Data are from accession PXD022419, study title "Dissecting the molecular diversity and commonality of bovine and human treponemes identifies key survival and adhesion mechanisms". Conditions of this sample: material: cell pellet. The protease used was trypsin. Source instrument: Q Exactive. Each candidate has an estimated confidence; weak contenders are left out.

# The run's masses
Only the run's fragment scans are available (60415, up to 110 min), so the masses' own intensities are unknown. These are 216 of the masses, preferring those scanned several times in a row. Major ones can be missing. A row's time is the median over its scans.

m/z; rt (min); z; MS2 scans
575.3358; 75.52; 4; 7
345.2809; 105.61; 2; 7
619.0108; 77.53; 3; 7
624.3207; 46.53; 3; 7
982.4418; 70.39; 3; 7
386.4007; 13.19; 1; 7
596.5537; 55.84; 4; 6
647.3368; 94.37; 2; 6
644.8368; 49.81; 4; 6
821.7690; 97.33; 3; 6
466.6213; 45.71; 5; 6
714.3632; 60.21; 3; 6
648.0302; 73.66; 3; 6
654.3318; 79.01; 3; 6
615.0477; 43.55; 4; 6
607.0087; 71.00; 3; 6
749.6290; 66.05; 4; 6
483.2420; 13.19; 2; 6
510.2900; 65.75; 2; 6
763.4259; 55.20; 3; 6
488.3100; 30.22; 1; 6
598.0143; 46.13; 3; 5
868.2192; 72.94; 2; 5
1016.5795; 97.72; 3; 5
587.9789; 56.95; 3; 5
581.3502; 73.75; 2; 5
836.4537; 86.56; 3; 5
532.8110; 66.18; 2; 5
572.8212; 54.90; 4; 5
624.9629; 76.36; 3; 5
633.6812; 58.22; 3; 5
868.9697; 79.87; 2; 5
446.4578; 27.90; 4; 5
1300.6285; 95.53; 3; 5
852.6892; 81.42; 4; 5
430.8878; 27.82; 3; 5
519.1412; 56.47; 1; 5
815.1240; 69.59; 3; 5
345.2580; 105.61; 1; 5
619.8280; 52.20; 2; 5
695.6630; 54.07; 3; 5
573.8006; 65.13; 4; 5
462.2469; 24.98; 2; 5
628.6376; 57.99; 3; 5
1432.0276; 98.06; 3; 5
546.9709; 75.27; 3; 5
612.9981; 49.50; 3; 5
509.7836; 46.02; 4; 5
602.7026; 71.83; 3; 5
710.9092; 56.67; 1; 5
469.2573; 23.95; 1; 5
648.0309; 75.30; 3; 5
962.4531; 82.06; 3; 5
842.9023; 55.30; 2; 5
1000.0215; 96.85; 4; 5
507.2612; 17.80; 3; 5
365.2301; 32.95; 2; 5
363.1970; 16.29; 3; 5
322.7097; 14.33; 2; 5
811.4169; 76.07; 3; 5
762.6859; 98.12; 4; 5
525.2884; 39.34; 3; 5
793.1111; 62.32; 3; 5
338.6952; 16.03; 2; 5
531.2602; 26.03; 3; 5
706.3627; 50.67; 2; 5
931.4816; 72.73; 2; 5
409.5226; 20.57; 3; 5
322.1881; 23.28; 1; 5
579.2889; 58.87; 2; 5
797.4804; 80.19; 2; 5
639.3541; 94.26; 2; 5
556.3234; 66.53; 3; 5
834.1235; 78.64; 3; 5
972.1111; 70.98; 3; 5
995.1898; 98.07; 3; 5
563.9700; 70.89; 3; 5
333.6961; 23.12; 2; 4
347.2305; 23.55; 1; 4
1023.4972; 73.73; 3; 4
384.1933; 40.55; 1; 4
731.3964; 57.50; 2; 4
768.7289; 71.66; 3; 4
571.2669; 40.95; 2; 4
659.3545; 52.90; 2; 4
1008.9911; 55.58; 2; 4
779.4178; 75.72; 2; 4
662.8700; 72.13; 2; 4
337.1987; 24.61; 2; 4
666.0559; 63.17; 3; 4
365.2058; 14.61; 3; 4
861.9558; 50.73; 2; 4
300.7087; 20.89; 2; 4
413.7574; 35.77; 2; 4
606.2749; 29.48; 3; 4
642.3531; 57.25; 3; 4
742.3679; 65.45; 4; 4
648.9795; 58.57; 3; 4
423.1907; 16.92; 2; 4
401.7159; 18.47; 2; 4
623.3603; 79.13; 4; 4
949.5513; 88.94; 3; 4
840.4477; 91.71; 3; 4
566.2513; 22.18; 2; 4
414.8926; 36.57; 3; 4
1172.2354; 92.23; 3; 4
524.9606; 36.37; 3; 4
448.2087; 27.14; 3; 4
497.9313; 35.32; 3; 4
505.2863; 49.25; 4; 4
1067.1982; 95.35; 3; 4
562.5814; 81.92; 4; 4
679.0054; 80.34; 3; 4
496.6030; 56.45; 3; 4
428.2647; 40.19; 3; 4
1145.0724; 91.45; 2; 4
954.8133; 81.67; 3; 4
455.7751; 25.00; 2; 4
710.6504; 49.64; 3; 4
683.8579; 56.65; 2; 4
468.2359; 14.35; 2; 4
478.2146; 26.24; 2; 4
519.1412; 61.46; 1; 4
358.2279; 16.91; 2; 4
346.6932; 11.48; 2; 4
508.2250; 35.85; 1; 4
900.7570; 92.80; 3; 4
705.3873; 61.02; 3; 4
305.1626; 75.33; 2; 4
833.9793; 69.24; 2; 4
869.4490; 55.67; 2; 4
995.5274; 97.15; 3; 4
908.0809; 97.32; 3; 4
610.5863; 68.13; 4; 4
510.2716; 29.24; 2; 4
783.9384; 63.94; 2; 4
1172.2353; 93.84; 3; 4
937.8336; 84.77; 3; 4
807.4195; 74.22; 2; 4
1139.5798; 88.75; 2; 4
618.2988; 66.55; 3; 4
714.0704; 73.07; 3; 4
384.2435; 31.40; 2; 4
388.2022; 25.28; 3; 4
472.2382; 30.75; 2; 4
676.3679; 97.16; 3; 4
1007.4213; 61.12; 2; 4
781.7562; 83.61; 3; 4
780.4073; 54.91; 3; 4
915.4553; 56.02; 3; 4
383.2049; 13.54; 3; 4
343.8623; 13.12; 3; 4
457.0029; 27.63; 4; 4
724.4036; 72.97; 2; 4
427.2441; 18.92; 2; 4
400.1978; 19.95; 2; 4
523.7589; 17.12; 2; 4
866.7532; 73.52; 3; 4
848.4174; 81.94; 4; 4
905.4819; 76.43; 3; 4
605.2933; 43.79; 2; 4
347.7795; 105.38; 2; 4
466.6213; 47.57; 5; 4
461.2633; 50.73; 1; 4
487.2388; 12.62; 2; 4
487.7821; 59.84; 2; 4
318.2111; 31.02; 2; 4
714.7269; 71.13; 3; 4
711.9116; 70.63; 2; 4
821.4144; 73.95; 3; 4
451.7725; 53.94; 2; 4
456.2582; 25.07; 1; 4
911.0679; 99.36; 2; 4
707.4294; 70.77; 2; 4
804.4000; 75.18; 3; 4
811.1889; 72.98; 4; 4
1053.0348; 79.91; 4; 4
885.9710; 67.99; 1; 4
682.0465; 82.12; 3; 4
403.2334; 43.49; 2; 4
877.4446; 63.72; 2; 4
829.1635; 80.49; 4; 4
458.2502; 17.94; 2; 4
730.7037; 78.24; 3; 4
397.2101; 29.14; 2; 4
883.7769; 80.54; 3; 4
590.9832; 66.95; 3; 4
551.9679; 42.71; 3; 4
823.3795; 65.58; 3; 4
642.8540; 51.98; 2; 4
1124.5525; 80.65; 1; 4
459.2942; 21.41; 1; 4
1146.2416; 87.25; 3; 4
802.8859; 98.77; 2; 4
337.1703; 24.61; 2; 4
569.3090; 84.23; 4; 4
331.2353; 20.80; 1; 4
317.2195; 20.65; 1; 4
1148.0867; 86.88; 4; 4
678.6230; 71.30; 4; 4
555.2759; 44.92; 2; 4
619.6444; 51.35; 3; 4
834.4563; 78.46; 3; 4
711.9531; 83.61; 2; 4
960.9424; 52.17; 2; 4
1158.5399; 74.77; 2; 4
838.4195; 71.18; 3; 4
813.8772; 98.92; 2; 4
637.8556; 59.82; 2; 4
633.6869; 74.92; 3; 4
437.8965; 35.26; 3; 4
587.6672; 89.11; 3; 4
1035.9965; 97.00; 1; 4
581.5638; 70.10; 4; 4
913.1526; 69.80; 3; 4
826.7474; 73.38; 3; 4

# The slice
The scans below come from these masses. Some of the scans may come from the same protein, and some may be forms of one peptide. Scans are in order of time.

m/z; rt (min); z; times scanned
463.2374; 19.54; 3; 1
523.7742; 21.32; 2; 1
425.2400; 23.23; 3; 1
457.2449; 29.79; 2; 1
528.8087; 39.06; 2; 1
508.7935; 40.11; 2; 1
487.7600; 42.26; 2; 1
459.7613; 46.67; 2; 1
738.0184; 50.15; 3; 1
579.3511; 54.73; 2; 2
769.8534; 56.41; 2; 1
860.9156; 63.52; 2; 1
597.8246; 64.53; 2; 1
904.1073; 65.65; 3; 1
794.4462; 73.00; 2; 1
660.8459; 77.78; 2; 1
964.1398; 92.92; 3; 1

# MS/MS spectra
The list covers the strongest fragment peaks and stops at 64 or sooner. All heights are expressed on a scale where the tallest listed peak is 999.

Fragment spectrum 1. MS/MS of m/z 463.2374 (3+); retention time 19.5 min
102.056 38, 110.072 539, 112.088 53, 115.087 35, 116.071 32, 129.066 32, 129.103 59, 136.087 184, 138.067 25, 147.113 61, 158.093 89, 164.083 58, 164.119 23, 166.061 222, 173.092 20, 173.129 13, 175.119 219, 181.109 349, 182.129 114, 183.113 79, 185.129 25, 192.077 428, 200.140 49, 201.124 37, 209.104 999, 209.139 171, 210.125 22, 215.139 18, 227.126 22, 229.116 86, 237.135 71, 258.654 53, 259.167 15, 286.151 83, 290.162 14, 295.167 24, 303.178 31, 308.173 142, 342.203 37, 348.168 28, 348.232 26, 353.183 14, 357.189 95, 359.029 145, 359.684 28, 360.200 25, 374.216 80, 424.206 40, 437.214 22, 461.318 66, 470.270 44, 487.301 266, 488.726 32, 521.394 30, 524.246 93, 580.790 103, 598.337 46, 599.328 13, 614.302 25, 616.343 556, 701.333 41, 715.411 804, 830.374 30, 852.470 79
Peak annotations: 175.12 = y1+; 303.18 = y2+; 360.20 = y3+; 258.65 = y4++; 359.68 = y6++; 424.21 = y7++; 488.73 = y8++; 524.25 = y9++; 580.79 = y10++; 158.09 = y1-NH3+; 286.15 = y2-NH3+; 614.30 = y5-NH3+; 701.33 = y6-NH3+; 830.37 = y7-NH3+; 210.13 = b2-H2O+; 200.14 = a2+; 102.06 = imm(E); 112.09 = imm(R-NH3)
ID: QVLAEESDRGQR
Conf.: 90%
Probable co-eluting peptide: AHVELAGAR (2+), giving 209.10 = b2+; 308.17 = b3+; 374.22 = y4+; 437.21 = b4+; 487.30 = y5+; 616.34 = y6+; 715.41 = y7+; 852.47 = y8+

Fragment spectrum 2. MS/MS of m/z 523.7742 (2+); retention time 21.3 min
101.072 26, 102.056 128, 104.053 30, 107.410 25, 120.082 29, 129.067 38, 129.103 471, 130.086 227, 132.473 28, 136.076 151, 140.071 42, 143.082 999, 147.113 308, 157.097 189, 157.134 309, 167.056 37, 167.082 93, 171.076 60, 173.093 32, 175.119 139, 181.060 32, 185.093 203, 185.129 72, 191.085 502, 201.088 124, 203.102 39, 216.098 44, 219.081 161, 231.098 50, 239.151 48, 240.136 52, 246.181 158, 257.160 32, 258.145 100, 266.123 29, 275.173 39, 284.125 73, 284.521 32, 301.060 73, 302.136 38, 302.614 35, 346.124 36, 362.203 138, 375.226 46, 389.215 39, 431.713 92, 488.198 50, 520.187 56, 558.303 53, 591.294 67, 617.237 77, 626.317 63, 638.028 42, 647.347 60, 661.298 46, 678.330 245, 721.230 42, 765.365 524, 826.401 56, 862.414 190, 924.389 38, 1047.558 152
Peak annotations: 147.11 = y1+; 246.18 = y2+; 375.23 = y3+; 591.29 = y5+; 678.33 = y6+; 765.37 = y7+; 862.41 = y8+; 431.71 = y8++; 185.13 = b2+; 129.10 = y1-H2O+; 130.09 = y1-NH3+; 661.30 = y6-NH3+; 157.13 = a2+; 346.12 = internal TDE; 488.20 = internal PSSTD; 102.06 = imm(E)
ID: IAPSSTDEVK
Conf.: 99%

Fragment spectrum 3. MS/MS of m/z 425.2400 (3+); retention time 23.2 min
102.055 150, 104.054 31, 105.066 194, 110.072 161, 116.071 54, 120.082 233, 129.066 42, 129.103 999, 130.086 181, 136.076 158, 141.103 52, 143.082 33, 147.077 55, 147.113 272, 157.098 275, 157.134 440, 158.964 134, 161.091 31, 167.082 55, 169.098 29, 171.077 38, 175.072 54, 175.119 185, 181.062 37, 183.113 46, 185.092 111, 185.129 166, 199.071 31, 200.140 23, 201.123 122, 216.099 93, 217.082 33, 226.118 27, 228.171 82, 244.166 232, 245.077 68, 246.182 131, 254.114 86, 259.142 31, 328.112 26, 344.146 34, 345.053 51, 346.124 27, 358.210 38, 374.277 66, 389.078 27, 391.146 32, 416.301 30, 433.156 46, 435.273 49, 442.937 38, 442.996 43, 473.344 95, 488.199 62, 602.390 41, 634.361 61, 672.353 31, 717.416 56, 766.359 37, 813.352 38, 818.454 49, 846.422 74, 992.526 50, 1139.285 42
Relative to scan 2, the neutral mass is about 227.16 Da heavier. Recurring here: that scan's b2+, y1+ and y2+. Moved by the same mass: that scan's y3+ to 602.39 (y5+ here), y5+ to 818.45 (y7+ here), y7+ to 992.53 (y9+ here).
Peak annotations: 147.11 = y1+; 246.18 = y2+; 374.28 = y3+; 473.34 = y4+; 602.39 = y5+; 717.42 = y6+; 818.45 = y7+; 992.53 = y9+; 185.13 = b2+; 129.10 = y1-H2O+; 130.09 = y1-NH3+; 228.17 = y2-H2O+; 157.13 = a2+; 328.11 = internal TDE-H2O; 344.15 = internal DEV; 346.12 = internal TDE; 391.15 = internal SSTD; 433.16 = internal STDE; 488.20 = internal PSSTD; 102.06 = imm(E)
ID: IAPSSTDEVKVK
Conf.: 99%

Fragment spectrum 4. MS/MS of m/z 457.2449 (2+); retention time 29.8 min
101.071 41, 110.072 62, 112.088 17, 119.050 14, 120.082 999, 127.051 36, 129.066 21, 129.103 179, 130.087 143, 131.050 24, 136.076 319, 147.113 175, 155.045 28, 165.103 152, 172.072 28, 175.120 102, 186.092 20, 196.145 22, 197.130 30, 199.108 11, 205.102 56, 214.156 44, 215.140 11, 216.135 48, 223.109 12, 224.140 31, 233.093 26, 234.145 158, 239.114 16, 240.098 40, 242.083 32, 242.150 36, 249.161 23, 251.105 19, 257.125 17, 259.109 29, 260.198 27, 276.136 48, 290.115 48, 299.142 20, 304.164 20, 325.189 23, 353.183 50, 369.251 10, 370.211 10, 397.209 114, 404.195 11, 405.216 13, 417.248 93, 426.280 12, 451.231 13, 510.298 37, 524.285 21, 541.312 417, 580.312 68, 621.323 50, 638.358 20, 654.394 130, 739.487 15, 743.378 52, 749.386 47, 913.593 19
Peak annotations: 147.11 = y1+; 234.15 = y2+; 397.21 = y3+; 510.30 = y4+; 638.36 = y5+; 276.14 = b2+; 404.20 = b3+; 129.10 = y1-H2O+; 130.09 = y1-NH3+; 216.14 = y2-H2O+; 621.32 = y5-NH3+; 749.39 = y6-NH3+; 259.11 = b2-NH3+; 214.16 = internal QL-CO; 223.11 = internal YS-CO; 233.09 = internal YS-H2O; 242.15 = internal QL; 251.11 = internal YS; 257.13 = internal QQ; 370.21 = internal QQL; 405.22 = internal QLY; 101.07 = imm(Q); 120.08 = imm(F); 136.08 = imm(Y)
ID: FQQLYSK
Conf.: 99%

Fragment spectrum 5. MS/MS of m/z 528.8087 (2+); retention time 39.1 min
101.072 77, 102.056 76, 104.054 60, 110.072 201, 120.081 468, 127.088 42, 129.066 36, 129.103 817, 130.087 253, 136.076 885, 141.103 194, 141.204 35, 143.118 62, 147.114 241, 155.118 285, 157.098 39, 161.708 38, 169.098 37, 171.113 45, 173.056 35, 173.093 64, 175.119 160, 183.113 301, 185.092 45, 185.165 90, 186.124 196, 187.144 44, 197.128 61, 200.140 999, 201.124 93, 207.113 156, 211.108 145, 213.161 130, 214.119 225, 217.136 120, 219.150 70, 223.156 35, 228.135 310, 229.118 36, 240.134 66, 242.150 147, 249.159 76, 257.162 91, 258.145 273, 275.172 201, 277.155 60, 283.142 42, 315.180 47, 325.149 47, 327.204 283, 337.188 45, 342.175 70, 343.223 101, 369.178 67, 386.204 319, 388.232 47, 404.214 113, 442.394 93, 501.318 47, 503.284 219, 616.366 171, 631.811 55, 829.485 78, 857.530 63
Peak annotations: 147.11 = y1+; 275.17 = y2+; 404.21 = y3+; 503.28 = y4+; 616.37 = y5+; 829.49 = y7+; 228.14 = b2+; 342.18 = b3+; 129.10 = y1-H2O+; 130.09 = y1-NH3+; 257.16 = y2-H2O+; 258.15 = y2-NH3+; 386.20 = y3-H2O+; 211.11 = b2-NH3+; 325.15 = b3-NH3+; 200.14 = a2+; 327.20 = internal LNV; 101.07 = imm(Q); 102.06 = imm(E)
ID: NLNVLVEQK
Conf.: 99%

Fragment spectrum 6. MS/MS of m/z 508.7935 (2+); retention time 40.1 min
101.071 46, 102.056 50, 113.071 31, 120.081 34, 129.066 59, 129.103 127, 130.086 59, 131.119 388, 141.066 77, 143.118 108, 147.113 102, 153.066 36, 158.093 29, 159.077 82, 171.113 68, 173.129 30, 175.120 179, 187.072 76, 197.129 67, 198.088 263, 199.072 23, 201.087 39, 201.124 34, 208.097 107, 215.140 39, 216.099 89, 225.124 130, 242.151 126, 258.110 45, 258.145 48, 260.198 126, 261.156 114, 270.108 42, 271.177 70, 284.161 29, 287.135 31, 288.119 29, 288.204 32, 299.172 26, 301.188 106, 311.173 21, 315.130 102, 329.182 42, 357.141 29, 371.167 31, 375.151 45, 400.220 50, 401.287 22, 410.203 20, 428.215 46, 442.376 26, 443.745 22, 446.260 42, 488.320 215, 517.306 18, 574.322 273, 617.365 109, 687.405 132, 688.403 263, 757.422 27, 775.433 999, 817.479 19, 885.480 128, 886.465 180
Peak annotations: 175.12 = y1+; 288.20 = y2+; 401.29 = y3+; 488.32 = y4+; 617.37 = y5+; 688.40 = y6+; 775.43 = y7+; 242.15 = b2+; 329.18 = b3+; 400.22 = b4+; 158.09 = y1-NH3+; 271.18 = y2-NH3+; 757.42 = y7-H2O+; 885.48 = y8-H2O+; 886.47 = y8-NH3+; 225.12 = b2-NH3+; 311.17 = b3-H2O+; 301.19 = a3+; 141.07 = internal SA-H2O; 159.08 = internal SA; 173.13 = internal SL-CO; 198.09 = internal QS-H2O; 201.09 = internal AE; 201.12 = internal SL; 216.10 = internal QS; 270.11 = internal SAE-H2O; 287.14 = internal QSA; 288.12 = internal SAE; 375.15 = internal SAES; 101.07 = imm(Q); 102.06 = imm(E)
ID: LQSAESLLR
Conf.: 99%

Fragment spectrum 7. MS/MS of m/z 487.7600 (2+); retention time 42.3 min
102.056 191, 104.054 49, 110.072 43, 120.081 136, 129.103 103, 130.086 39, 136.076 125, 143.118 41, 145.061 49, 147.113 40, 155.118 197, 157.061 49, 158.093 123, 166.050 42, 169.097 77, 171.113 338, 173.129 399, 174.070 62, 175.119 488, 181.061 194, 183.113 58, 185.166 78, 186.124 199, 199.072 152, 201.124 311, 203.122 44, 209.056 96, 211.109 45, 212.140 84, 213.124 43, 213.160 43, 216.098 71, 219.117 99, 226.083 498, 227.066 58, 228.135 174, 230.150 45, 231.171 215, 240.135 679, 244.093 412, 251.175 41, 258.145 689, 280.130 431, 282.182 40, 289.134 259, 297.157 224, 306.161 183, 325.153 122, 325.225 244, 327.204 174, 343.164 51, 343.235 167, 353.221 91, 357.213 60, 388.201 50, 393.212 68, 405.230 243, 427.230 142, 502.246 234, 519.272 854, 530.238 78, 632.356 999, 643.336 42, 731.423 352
Peak annotations: 175.12 = y1+; 306.16 = y2+; 405.23 = y3+; 519.27 = y4+; 632.36 = y5+; 731.42 = y6+; 244.09 = b2+; 343.16 = b3+; 158.09 = y1-NH3+; 289.13 = y2-NH3+; 388.20 = y3-NH3+; 502.25 = y4-NH3+; 226.08 = b2-H2O+; 227.07 = b2-NH3+; 325.15 = b3-H2O+; 102.06 = a1+; 216.10 = a2+; 185.17 = internal VL-CO; 213.16 = internal VL; 228.14 = internal LN; 327.20 = internal NVL; 104.05 = imm(M)
ID: ENVLNVMR
Conf.: 99%

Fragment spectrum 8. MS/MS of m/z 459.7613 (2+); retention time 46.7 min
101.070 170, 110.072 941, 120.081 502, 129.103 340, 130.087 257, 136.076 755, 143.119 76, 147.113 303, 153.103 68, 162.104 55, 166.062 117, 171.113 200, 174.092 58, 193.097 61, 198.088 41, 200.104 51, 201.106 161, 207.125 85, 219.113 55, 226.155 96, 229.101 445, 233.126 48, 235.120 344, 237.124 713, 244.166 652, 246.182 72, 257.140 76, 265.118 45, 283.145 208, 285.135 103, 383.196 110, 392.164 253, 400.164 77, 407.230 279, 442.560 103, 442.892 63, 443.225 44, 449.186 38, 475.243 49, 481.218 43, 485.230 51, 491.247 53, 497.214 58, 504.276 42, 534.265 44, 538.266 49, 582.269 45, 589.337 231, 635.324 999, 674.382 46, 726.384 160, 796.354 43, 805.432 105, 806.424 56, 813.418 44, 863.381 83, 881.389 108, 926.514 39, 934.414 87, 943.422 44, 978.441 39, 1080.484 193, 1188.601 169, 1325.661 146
Peak annotations: 147.11 = y1+; 244.17 = y2+; 407.23 = y3+; 538.27 = y4+; 635.32 = y5+; 805.43 = y7+; 171.11 = b2+; 129.10 = y1-H2O+; 130.09 = y1-NH3+; 226.16 = y2-H2O+; 153.10 = b2-H2O+; 143.12 = a2+; 392.16 = internal PMY; 136.08 = imm(Y)
ID: IGIPMYPK
Conf.: 99%

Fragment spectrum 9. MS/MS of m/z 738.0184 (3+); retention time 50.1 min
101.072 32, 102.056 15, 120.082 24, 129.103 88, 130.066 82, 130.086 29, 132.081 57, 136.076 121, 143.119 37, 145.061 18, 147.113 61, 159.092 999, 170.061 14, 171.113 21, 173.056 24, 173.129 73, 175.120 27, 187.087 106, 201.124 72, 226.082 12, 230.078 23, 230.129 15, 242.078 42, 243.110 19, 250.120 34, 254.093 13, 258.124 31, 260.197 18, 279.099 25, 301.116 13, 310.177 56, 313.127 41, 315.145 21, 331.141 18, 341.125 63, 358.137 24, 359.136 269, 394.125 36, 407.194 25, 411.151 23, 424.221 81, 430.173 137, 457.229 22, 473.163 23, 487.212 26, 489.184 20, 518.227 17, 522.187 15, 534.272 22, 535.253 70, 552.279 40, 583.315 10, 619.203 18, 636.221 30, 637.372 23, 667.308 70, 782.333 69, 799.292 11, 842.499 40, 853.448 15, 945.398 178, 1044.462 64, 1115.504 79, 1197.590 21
Peak annotations: 175.12 = y1+; 637.37 = y5+; 853.45 = y7+; 1197.59 = y11+; 310.18 = y5-H2O++; 201.12 = a2+; 102.06 = imm(E); 120.08 = imm(F)
ID: VETAGDGTANVSGAESEFTTIR
Conf.: 60%
Not ruled out: another sequence or form (prob. 40%)

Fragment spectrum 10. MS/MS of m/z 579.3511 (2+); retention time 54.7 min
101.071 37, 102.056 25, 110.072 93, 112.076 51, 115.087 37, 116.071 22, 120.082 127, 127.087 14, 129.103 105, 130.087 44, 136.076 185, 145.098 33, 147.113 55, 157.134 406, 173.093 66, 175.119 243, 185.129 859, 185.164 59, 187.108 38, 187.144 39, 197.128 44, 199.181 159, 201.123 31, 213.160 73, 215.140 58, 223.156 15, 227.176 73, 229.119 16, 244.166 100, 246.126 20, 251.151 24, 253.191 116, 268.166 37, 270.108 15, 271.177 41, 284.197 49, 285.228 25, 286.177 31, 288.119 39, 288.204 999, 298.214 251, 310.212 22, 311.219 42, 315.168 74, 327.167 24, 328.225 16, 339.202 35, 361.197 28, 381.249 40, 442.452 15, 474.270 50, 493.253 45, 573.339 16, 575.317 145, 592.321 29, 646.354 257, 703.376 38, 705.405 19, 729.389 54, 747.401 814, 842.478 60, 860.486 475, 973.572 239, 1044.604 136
Peak annotations: 175.12 = y1+; 288.20 = y2+; 474.27 = y4+; 575.32 = y5+; 646.35 = y6+; 747.40 = y7+; 860.49 = y8+; 973.57 = y9+; 1044.60 = y10+; 185.13 = b2+; 298.21 = b3+; 271.18 = y2-NH3+; 315.17 = y6-NH3++; 729.39 = y7-H2O+; 842.48 = y8-H2O+; 157.13 = a2+; 145.10 = internal TA-CO; 173.09 = internal TA; 187.14 = internal LT-CO; 197.13 = internal LT-H2O; 199.18 = internal LL-CO; 201.12 = internal DL-CO; 215.14 = internal LT; 227.18 = internal LL; 229.12 = internal DL; 268.17 = internal LTA-H2O; 270.11 = internal TAD-H2O; 286.18 = internal LTA; 288.12 = internal TAD; 310.21 = internal LLT-H2O; 328.23 = internal LLT
ID: IALLTATADLR
Conf.: 99%

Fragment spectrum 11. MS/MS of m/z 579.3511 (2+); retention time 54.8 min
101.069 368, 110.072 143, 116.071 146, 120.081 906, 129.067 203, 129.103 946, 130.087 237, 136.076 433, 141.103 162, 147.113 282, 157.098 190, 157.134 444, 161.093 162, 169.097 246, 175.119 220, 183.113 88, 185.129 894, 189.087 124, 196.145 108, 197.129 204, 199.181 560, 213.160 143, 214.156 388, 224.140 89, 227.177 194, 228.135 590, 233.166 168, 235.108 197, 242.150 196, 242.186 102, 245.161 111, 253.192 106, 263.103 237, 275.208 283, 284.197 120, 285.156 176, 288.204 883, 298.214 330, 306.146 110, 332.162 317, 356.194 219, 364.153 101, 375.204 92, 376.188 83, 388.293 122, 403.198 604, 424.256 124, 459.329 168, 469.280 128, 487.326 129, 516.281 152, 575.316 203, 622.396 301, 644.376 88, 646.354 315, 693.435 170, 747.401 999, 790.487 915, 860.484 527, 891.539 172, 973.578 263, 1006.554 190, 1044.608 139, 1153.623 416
Same precursor as scan 10 and at about the same time. Shared peaks include that scan's y1+, y2+, y5+, y6+, y7+, y8+, y9+ and y10+.
Peak annotations: 175.12 = y1+; 288.20 = y2+; 575.32 = y5+; 646.35 = y6+; 747.40 = y7+; 860.48 = y8+; 973.58 = y9+; 1044.61 = y10+; 185.13 = b2+; 298.21 = b3+; 157.13 = a2+
ID: IALLTATADLR
Conf.: 99%

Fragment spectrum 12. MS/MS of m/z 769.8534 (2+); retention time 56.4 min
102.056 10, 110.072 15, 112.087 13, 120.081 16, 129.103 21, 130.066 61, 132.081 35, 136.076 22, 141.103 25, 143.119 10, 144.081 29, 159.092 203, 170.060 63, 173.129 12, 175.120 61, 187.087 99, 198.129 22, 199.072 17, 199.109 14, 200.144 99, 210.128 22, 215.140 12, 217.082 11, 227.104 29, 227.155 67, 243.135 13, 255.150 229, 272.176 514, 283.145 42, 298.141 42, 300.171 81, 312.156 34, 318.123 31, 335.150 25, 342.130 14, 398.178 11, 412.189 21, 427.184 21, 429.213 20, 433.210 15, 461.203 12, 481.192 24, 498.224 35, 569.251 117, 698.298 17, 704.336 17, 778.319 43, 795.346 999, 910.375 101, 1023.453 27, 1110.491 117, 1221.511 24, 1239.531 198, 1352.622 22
Peak annotations: 175.12 = y1+; 335.15 = y2+; 569.25 = y4+; 698.30 = y5+; 795.35 = y6+; 398.18 = y6++; 910.38 = y7+; 1023.45 = y8+; 1110.49 = y9+; 1239.53 = y10+; 1352.62 = y11+; 300.17 = b2+; 429.21 = b3+; 318.12 = y2-NH3+; 481.19 = y3-NH3+; 778.32 = y6-NH3+; 1221.51 = y10-H2O+; 272.18 = a2+; 199.07 = internal ES-H2O; 199.11 = internal PE-CO; 215.14 = internal IE-CO; 217.08 = internal ES; 227.10 = internal PE; 243.14 = internal IE; 298.14 = internal PEA; 342.13 = internal DPE; 461.20 = internal PEAY; 102.06 = imm(E); 112.09 = imm(R-NH3); 136.08 = imm(Y); 159.09 = imm(W)
ID: WIESIDPEAYC(+57.02)R
Conf.: 99%

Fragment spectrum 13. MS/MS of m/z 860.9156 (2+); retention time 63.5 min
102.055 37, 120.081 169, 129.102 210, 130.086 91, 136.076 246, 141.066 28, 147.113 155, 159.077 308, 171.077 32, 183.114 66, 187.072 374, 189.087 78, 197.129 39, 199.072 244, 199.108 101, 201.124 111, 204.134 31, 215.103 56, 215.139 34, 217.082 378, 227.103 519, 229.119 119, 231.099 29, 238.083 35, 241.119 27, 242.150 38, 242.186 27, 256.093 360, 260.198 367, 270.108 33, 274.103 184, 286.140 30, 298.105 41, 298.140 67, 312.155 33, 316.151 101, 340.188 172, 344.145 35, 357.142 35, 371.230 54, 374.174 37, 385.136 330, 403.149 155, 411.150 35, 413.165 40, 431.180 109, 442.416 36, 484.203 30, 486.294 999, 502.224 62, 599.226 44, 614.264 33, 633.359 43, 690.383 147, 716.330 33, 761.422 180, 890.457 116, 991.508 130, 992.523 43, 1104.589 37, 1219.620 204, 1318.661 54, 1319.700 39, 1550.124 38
Peak annotations: 147.11 = y1+; 260.20 = y2+; 486.29 = y4+; 633.36 = y5+; 690.38 = y6+; 761.42 = y7+; 890.46 = y8+; 991.51 = y9+; 1104.59 = y10+; 1219.62 = y11+; 187.07 = b2+; 274.10 = b3+; 403.15 = b4+; 129.10 = y1-H2O+; 130.09 = y1-NH3+; 242.19 = y2-H2O+; 371.23 = y3-H2O+; 256.09 = b3-H2O+; 385.14 = b4-H2O+; 484.20 = b5-H2O+; 599.23 = b6-H2O+; 159.08 = a2+; 189.09 = internal SE-CO; 197.13 = internal LT-H2O; 199.07 = internal SE-H2O; 199.11 = internal PE-CO; 201.12 = internal EV-CO; 215.10 = internal VD; 215.14 = internal LT; 217.08 = internal SE; 227.10 = internal PE; 229.12 = internal EV; 231.10 = internal TE; 298.14 = internal SEV-H2O; 316.15 = internal SEV; 340.19 = internal PEI; 344.15 = internal EVD; 374.17 = internal FPE; 431.18 = internal SEVD; 102.06 = imm(E); 120.08 = imm(F)
ID: DASEVDLTEAGFPEIK
Conf.: 90%

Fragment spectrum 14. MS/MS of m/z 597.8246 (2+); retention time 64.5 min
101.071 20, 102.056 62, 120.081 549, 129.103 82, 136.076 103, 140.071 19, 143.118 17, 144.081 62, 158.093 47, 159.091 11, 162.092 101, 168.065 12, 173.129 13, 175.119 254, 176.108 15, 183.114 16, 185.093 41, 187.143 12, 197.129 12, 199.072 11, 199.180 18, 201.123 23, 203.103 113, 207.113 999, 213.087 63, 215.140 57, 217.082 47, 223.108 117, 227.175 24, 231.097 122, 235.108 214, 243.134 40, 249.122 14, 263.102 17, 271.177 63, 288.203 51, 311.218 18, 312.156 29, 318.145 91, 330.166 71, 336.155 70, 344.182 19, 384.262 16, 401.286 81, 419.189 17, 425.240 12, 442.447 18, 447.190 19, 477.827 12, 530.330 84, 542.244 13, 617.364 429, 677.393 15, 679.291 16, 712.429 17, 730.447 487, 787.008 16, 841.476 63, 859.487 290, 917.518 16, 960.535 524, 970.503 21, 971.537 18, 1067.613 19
Peak annotations: 175.12 = y1+; 288.20 = y2+; 401.29 = y3+; 530.33 = y4+; 617.36 = y5+; 730.45 = y6+; 859.49 = y7+; 960.54 = y8+; 235.11 = b2+; 336.16 = b3+; 158.09 = y1-NH3+; 271.18 = y2-NH3+; 384.26 = y3-NH3+; 712.43 = y6-H2O+; 841.48 = y7-H2O+; 318.15 = b3-H2O+; 447.19 = b4-H2O+; 207.11 = a2+; 173.13 = internal LS-CO; 183.11 = internal LS-H2O; 199.07 = internal SE-H2O; 199.18 = internal LL-CO; 201.12 = internal LS; 203.10 = internal TE-CO; 213.09 = internal TE-H2O; 215.14 = internal EL-CO; 217.08 = internal SE; 227.18 = internal LL; 231.10 = internal TE; 243.13 = internal EL; 249.12 = internal FT; 312.16 = internal ELS-H2O; 330.17 = internal ELS; 344.18 = internal TEL; 102.06 = imm(E); 120.08 = imm(F)
ID: SFTELSELLR
Conf.: 99%

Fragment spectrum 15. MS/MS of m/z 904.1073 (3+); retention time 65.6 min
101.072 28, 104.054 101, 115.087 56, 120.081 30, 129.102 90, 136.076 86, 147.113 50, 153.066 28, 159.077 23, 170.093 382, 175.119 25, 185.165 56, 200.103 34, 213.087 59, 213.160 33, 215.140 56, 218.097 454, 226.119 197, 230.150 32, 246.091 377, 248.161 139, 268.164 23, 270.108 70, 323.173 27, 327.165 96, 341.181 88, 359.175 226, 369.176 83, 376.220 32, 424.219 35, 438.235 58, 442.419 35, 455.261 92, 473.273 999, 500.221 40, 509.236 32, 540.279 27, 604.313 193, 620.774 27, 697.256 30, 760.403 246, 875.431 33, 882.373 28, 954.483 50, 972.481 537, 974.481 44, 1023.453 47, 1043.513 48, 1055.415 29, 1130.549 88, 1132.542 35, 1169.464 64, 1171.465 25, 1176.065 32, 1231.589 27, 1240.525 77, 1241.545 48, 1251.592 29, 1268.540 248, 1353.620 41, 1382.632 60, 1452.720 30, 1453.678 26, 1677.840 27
Peak annotations: nothing assigned
ID: unknown

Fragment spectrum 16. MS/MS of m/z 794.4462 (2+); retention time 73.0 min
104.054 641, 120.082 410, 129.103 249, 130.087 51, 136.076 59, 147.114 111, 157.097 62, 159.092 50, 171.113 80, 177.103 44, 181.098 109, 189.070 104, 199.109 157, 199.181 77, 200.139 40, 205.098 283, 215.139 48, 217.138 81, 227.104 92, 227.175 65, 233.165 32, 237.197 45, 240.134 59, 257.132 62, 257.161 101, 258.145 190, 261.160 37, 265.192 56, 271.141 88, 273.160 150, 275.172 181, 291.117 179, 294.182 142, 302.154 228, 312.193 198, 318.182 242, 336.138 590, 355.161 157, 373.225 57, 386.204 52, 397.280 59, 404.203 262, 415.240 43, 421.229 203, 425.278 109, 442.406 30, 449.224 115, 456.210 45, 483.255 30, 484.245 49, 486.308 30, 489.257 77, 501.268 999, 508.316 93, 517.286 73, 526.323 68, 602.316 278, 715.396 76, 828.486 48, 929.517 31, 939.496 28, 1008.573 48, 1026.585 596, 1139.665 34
Peak annotations: 147.11 = y1+; 275.17 = y2+; 501.27 = y4+; 602.32 = y5+; 715.40 = y6+; 828.49 = y7+; 1026.59 = y9+; 1139.67 = y10+; 205.10 = b2+; 336.14 = b3+; 449.22 = b4+; 129.10 = y1-H2O+; 130.09 = y1-NH3+; 257.16 = y2-H2O+; 258.15 = y2-NH3+; 386.20 = y3-H2O+; 483.26 = y4-H2O+; 484.25 = y4-NH3+; 1008.57 = y9-H2O+; 177.10 = a2+; 421.23 = a4+; 171.11 = internal PT-CO; 181.10 = internal PT-H2O; 189.07 = internal GM; 199.11 = internal PT; 199.18 = internal LL-CO; 215.14 = internal TL; 227.10 = internal PE; 227.18 = internal LL; 294.18 = internal LPT-H2O; 302.15 = internal GML; 312.19 = internal LPT; 355.16 = internal PEQ; 415.24 = internal GMLL; 425.28 = internal LLPT; 456.21 = internal TPEQ; 526.32 = internal PTLLT; 104.05 = imm(M); 120.08 = imm(F)
ID: FGMLLPTLLTPEQK
Conf.: 99%

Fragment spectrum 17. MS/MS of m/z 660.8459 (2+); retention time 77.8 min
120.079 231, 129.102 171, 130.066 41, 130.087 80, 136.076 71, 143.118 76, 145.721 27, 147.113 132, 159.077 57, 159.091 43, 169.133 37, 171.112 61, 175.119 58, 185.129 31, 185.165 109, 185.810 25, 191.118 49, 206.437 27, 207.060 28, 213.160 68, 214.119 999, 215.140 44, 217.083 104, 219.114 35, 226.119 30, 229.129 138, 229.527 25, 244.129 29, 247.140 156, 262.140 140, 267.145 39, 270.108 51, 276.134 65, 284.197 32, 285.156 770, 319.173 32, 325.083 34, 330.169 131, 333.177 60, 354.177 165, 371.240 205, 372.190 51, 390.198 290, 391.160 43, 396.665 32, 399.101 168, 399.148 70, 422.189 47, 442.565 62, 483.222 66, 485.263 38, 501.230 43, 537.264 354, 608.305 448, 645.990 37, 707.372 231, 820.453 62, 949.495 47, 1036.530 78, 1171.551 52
Peak annotations: nothing assigned
ID: no reliable match

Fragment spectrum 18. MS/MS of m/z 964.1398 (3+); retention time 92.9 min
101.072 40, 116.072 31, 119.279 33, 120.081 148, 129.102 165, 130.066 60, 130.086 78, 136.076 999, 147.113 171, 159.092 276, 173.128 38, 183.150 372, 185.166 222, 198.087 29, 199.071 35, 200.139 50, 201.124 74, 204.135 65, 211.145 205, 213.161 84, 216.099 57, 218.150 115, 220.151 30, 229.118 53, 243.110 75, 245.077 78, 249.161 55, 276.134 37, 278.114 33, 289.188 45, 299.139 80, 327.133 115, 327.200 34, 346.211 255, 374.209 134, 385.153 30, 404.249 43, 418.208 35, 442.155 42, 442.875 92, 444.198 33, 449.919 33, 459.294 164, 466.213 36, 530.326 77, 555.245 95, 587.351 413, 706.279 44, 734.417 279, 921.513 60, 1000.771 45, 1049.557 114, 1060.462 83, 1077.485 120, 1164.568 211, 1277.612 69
Peak annotations: 147.11 = y1+; 218.15 = y2+; 289.19 = y3+; 346.21 = y4+; 459.29 = y5+; 530.33 = y6+; 587.35 = y7+; 734.42 = y8+; 1164.57 = y11+; 213.16 = b2+; 1077.49 = b9+; 129.10 = y1-H2O+; 130.09 = y1-NH3+; 200.14 = y2-H2O+; 201.12 = y2-NH3+; 1060.46 = b9-NH3+; 185.17 = a2+; 183.15 = internal PI-CO; 198.09 = internal NT-H2O; 211.15 = internal PI; 216.10 = internal NT; 229.12 = internal ID; 243.11 = internal NQ; 245.08 = internal DE; 276.13 = internal FGA; 278.11 = internal YN; 299.14 = internal YY-CO; 327.13 = internal YY; 374.21 = internal PIY; 555.25 = internal YYLD; 101.07 = imm(Q); 120.08 = imm(F); 136.08 = imm(Y); 159.09 = imm(W)
ID: VIDENTYNQPIYYLDEWFGAIGAAK
Conf.: 99%

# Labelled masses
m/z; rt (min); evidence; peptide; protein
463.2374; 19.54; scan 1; QVLAEESDRGQR; Uncharacterized protein (A0A0B7GZK3)
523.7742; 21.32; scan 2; IAPSSTDEVK; Uncharacterized protein (A0A0B7GZK3)
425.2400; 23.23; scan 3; IAPSSTDEVKVK; Uncharacterized protein (A0A0B7GZK3)
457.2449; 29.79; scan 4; FQQLYSK; Uncharacterized protein (A0A0B7GZK3)
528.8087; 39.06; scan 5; NLNVLVEQK; Transcriptional regulator, Fur family (A0A0B7GSN5)
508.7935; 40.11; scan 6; LQSAESLLR; Uncharacterized protein (A0A0B7GZK3)
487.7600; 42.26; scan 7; ENVLNVMR; Uncharacterized protein (A0A0B7GZK3)
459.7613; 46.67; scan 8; IGIPMYPK; Uncharacterized protein (A0A0B7GZK3)
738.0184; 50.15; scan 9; VETAGDGTANVSGAESEFTTIR (uncertain); Uncharacterized protein (A0A0B7GZK3), if the peptide is right
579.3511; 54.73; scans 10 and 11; IALLTATADLR; Uncharacterized protein (A0A0B7GZK3)
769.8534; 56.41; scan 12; WIESIDPEAYC(+57.02)R; Uncharacterized protein (A0A0B7GZK3)
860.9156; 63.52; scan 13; DASEVDLTEAGFPEIK; Uncharacterized protein (A0A0B7GZK3)
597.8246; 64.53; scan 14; SFTELSELLR; Uncharacterized protein (A0A0B7GZK3)
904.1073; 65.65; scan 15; not assigned; -
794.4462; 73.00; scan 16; FGMLLPTLLTPEQK; Uncharacterized protein (A0A0B7GZK3)
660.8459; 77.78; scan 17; not assigned; -
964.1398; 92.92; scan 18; VIDENTYNQPIYYLDEWFGAIGAAK; Uncharacterized protein (A0A0B7GZK3)

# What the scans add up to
- Scans 1, 2, 3, 4, 6, 7, 8, 10, 11, 12, 13, 14, 16 and 18: 13 peptides of Uncharacterized protein (FUT82_16415, A0A0B7GZK3, Treponema phagedenis). These scans cover residues 42-57, 76-87, 141-154, 160-196, 204-210, 215-223, 266-275, 359-378, 419-426 and 430-440 of its 541 residues. Scan 9 may belong here too.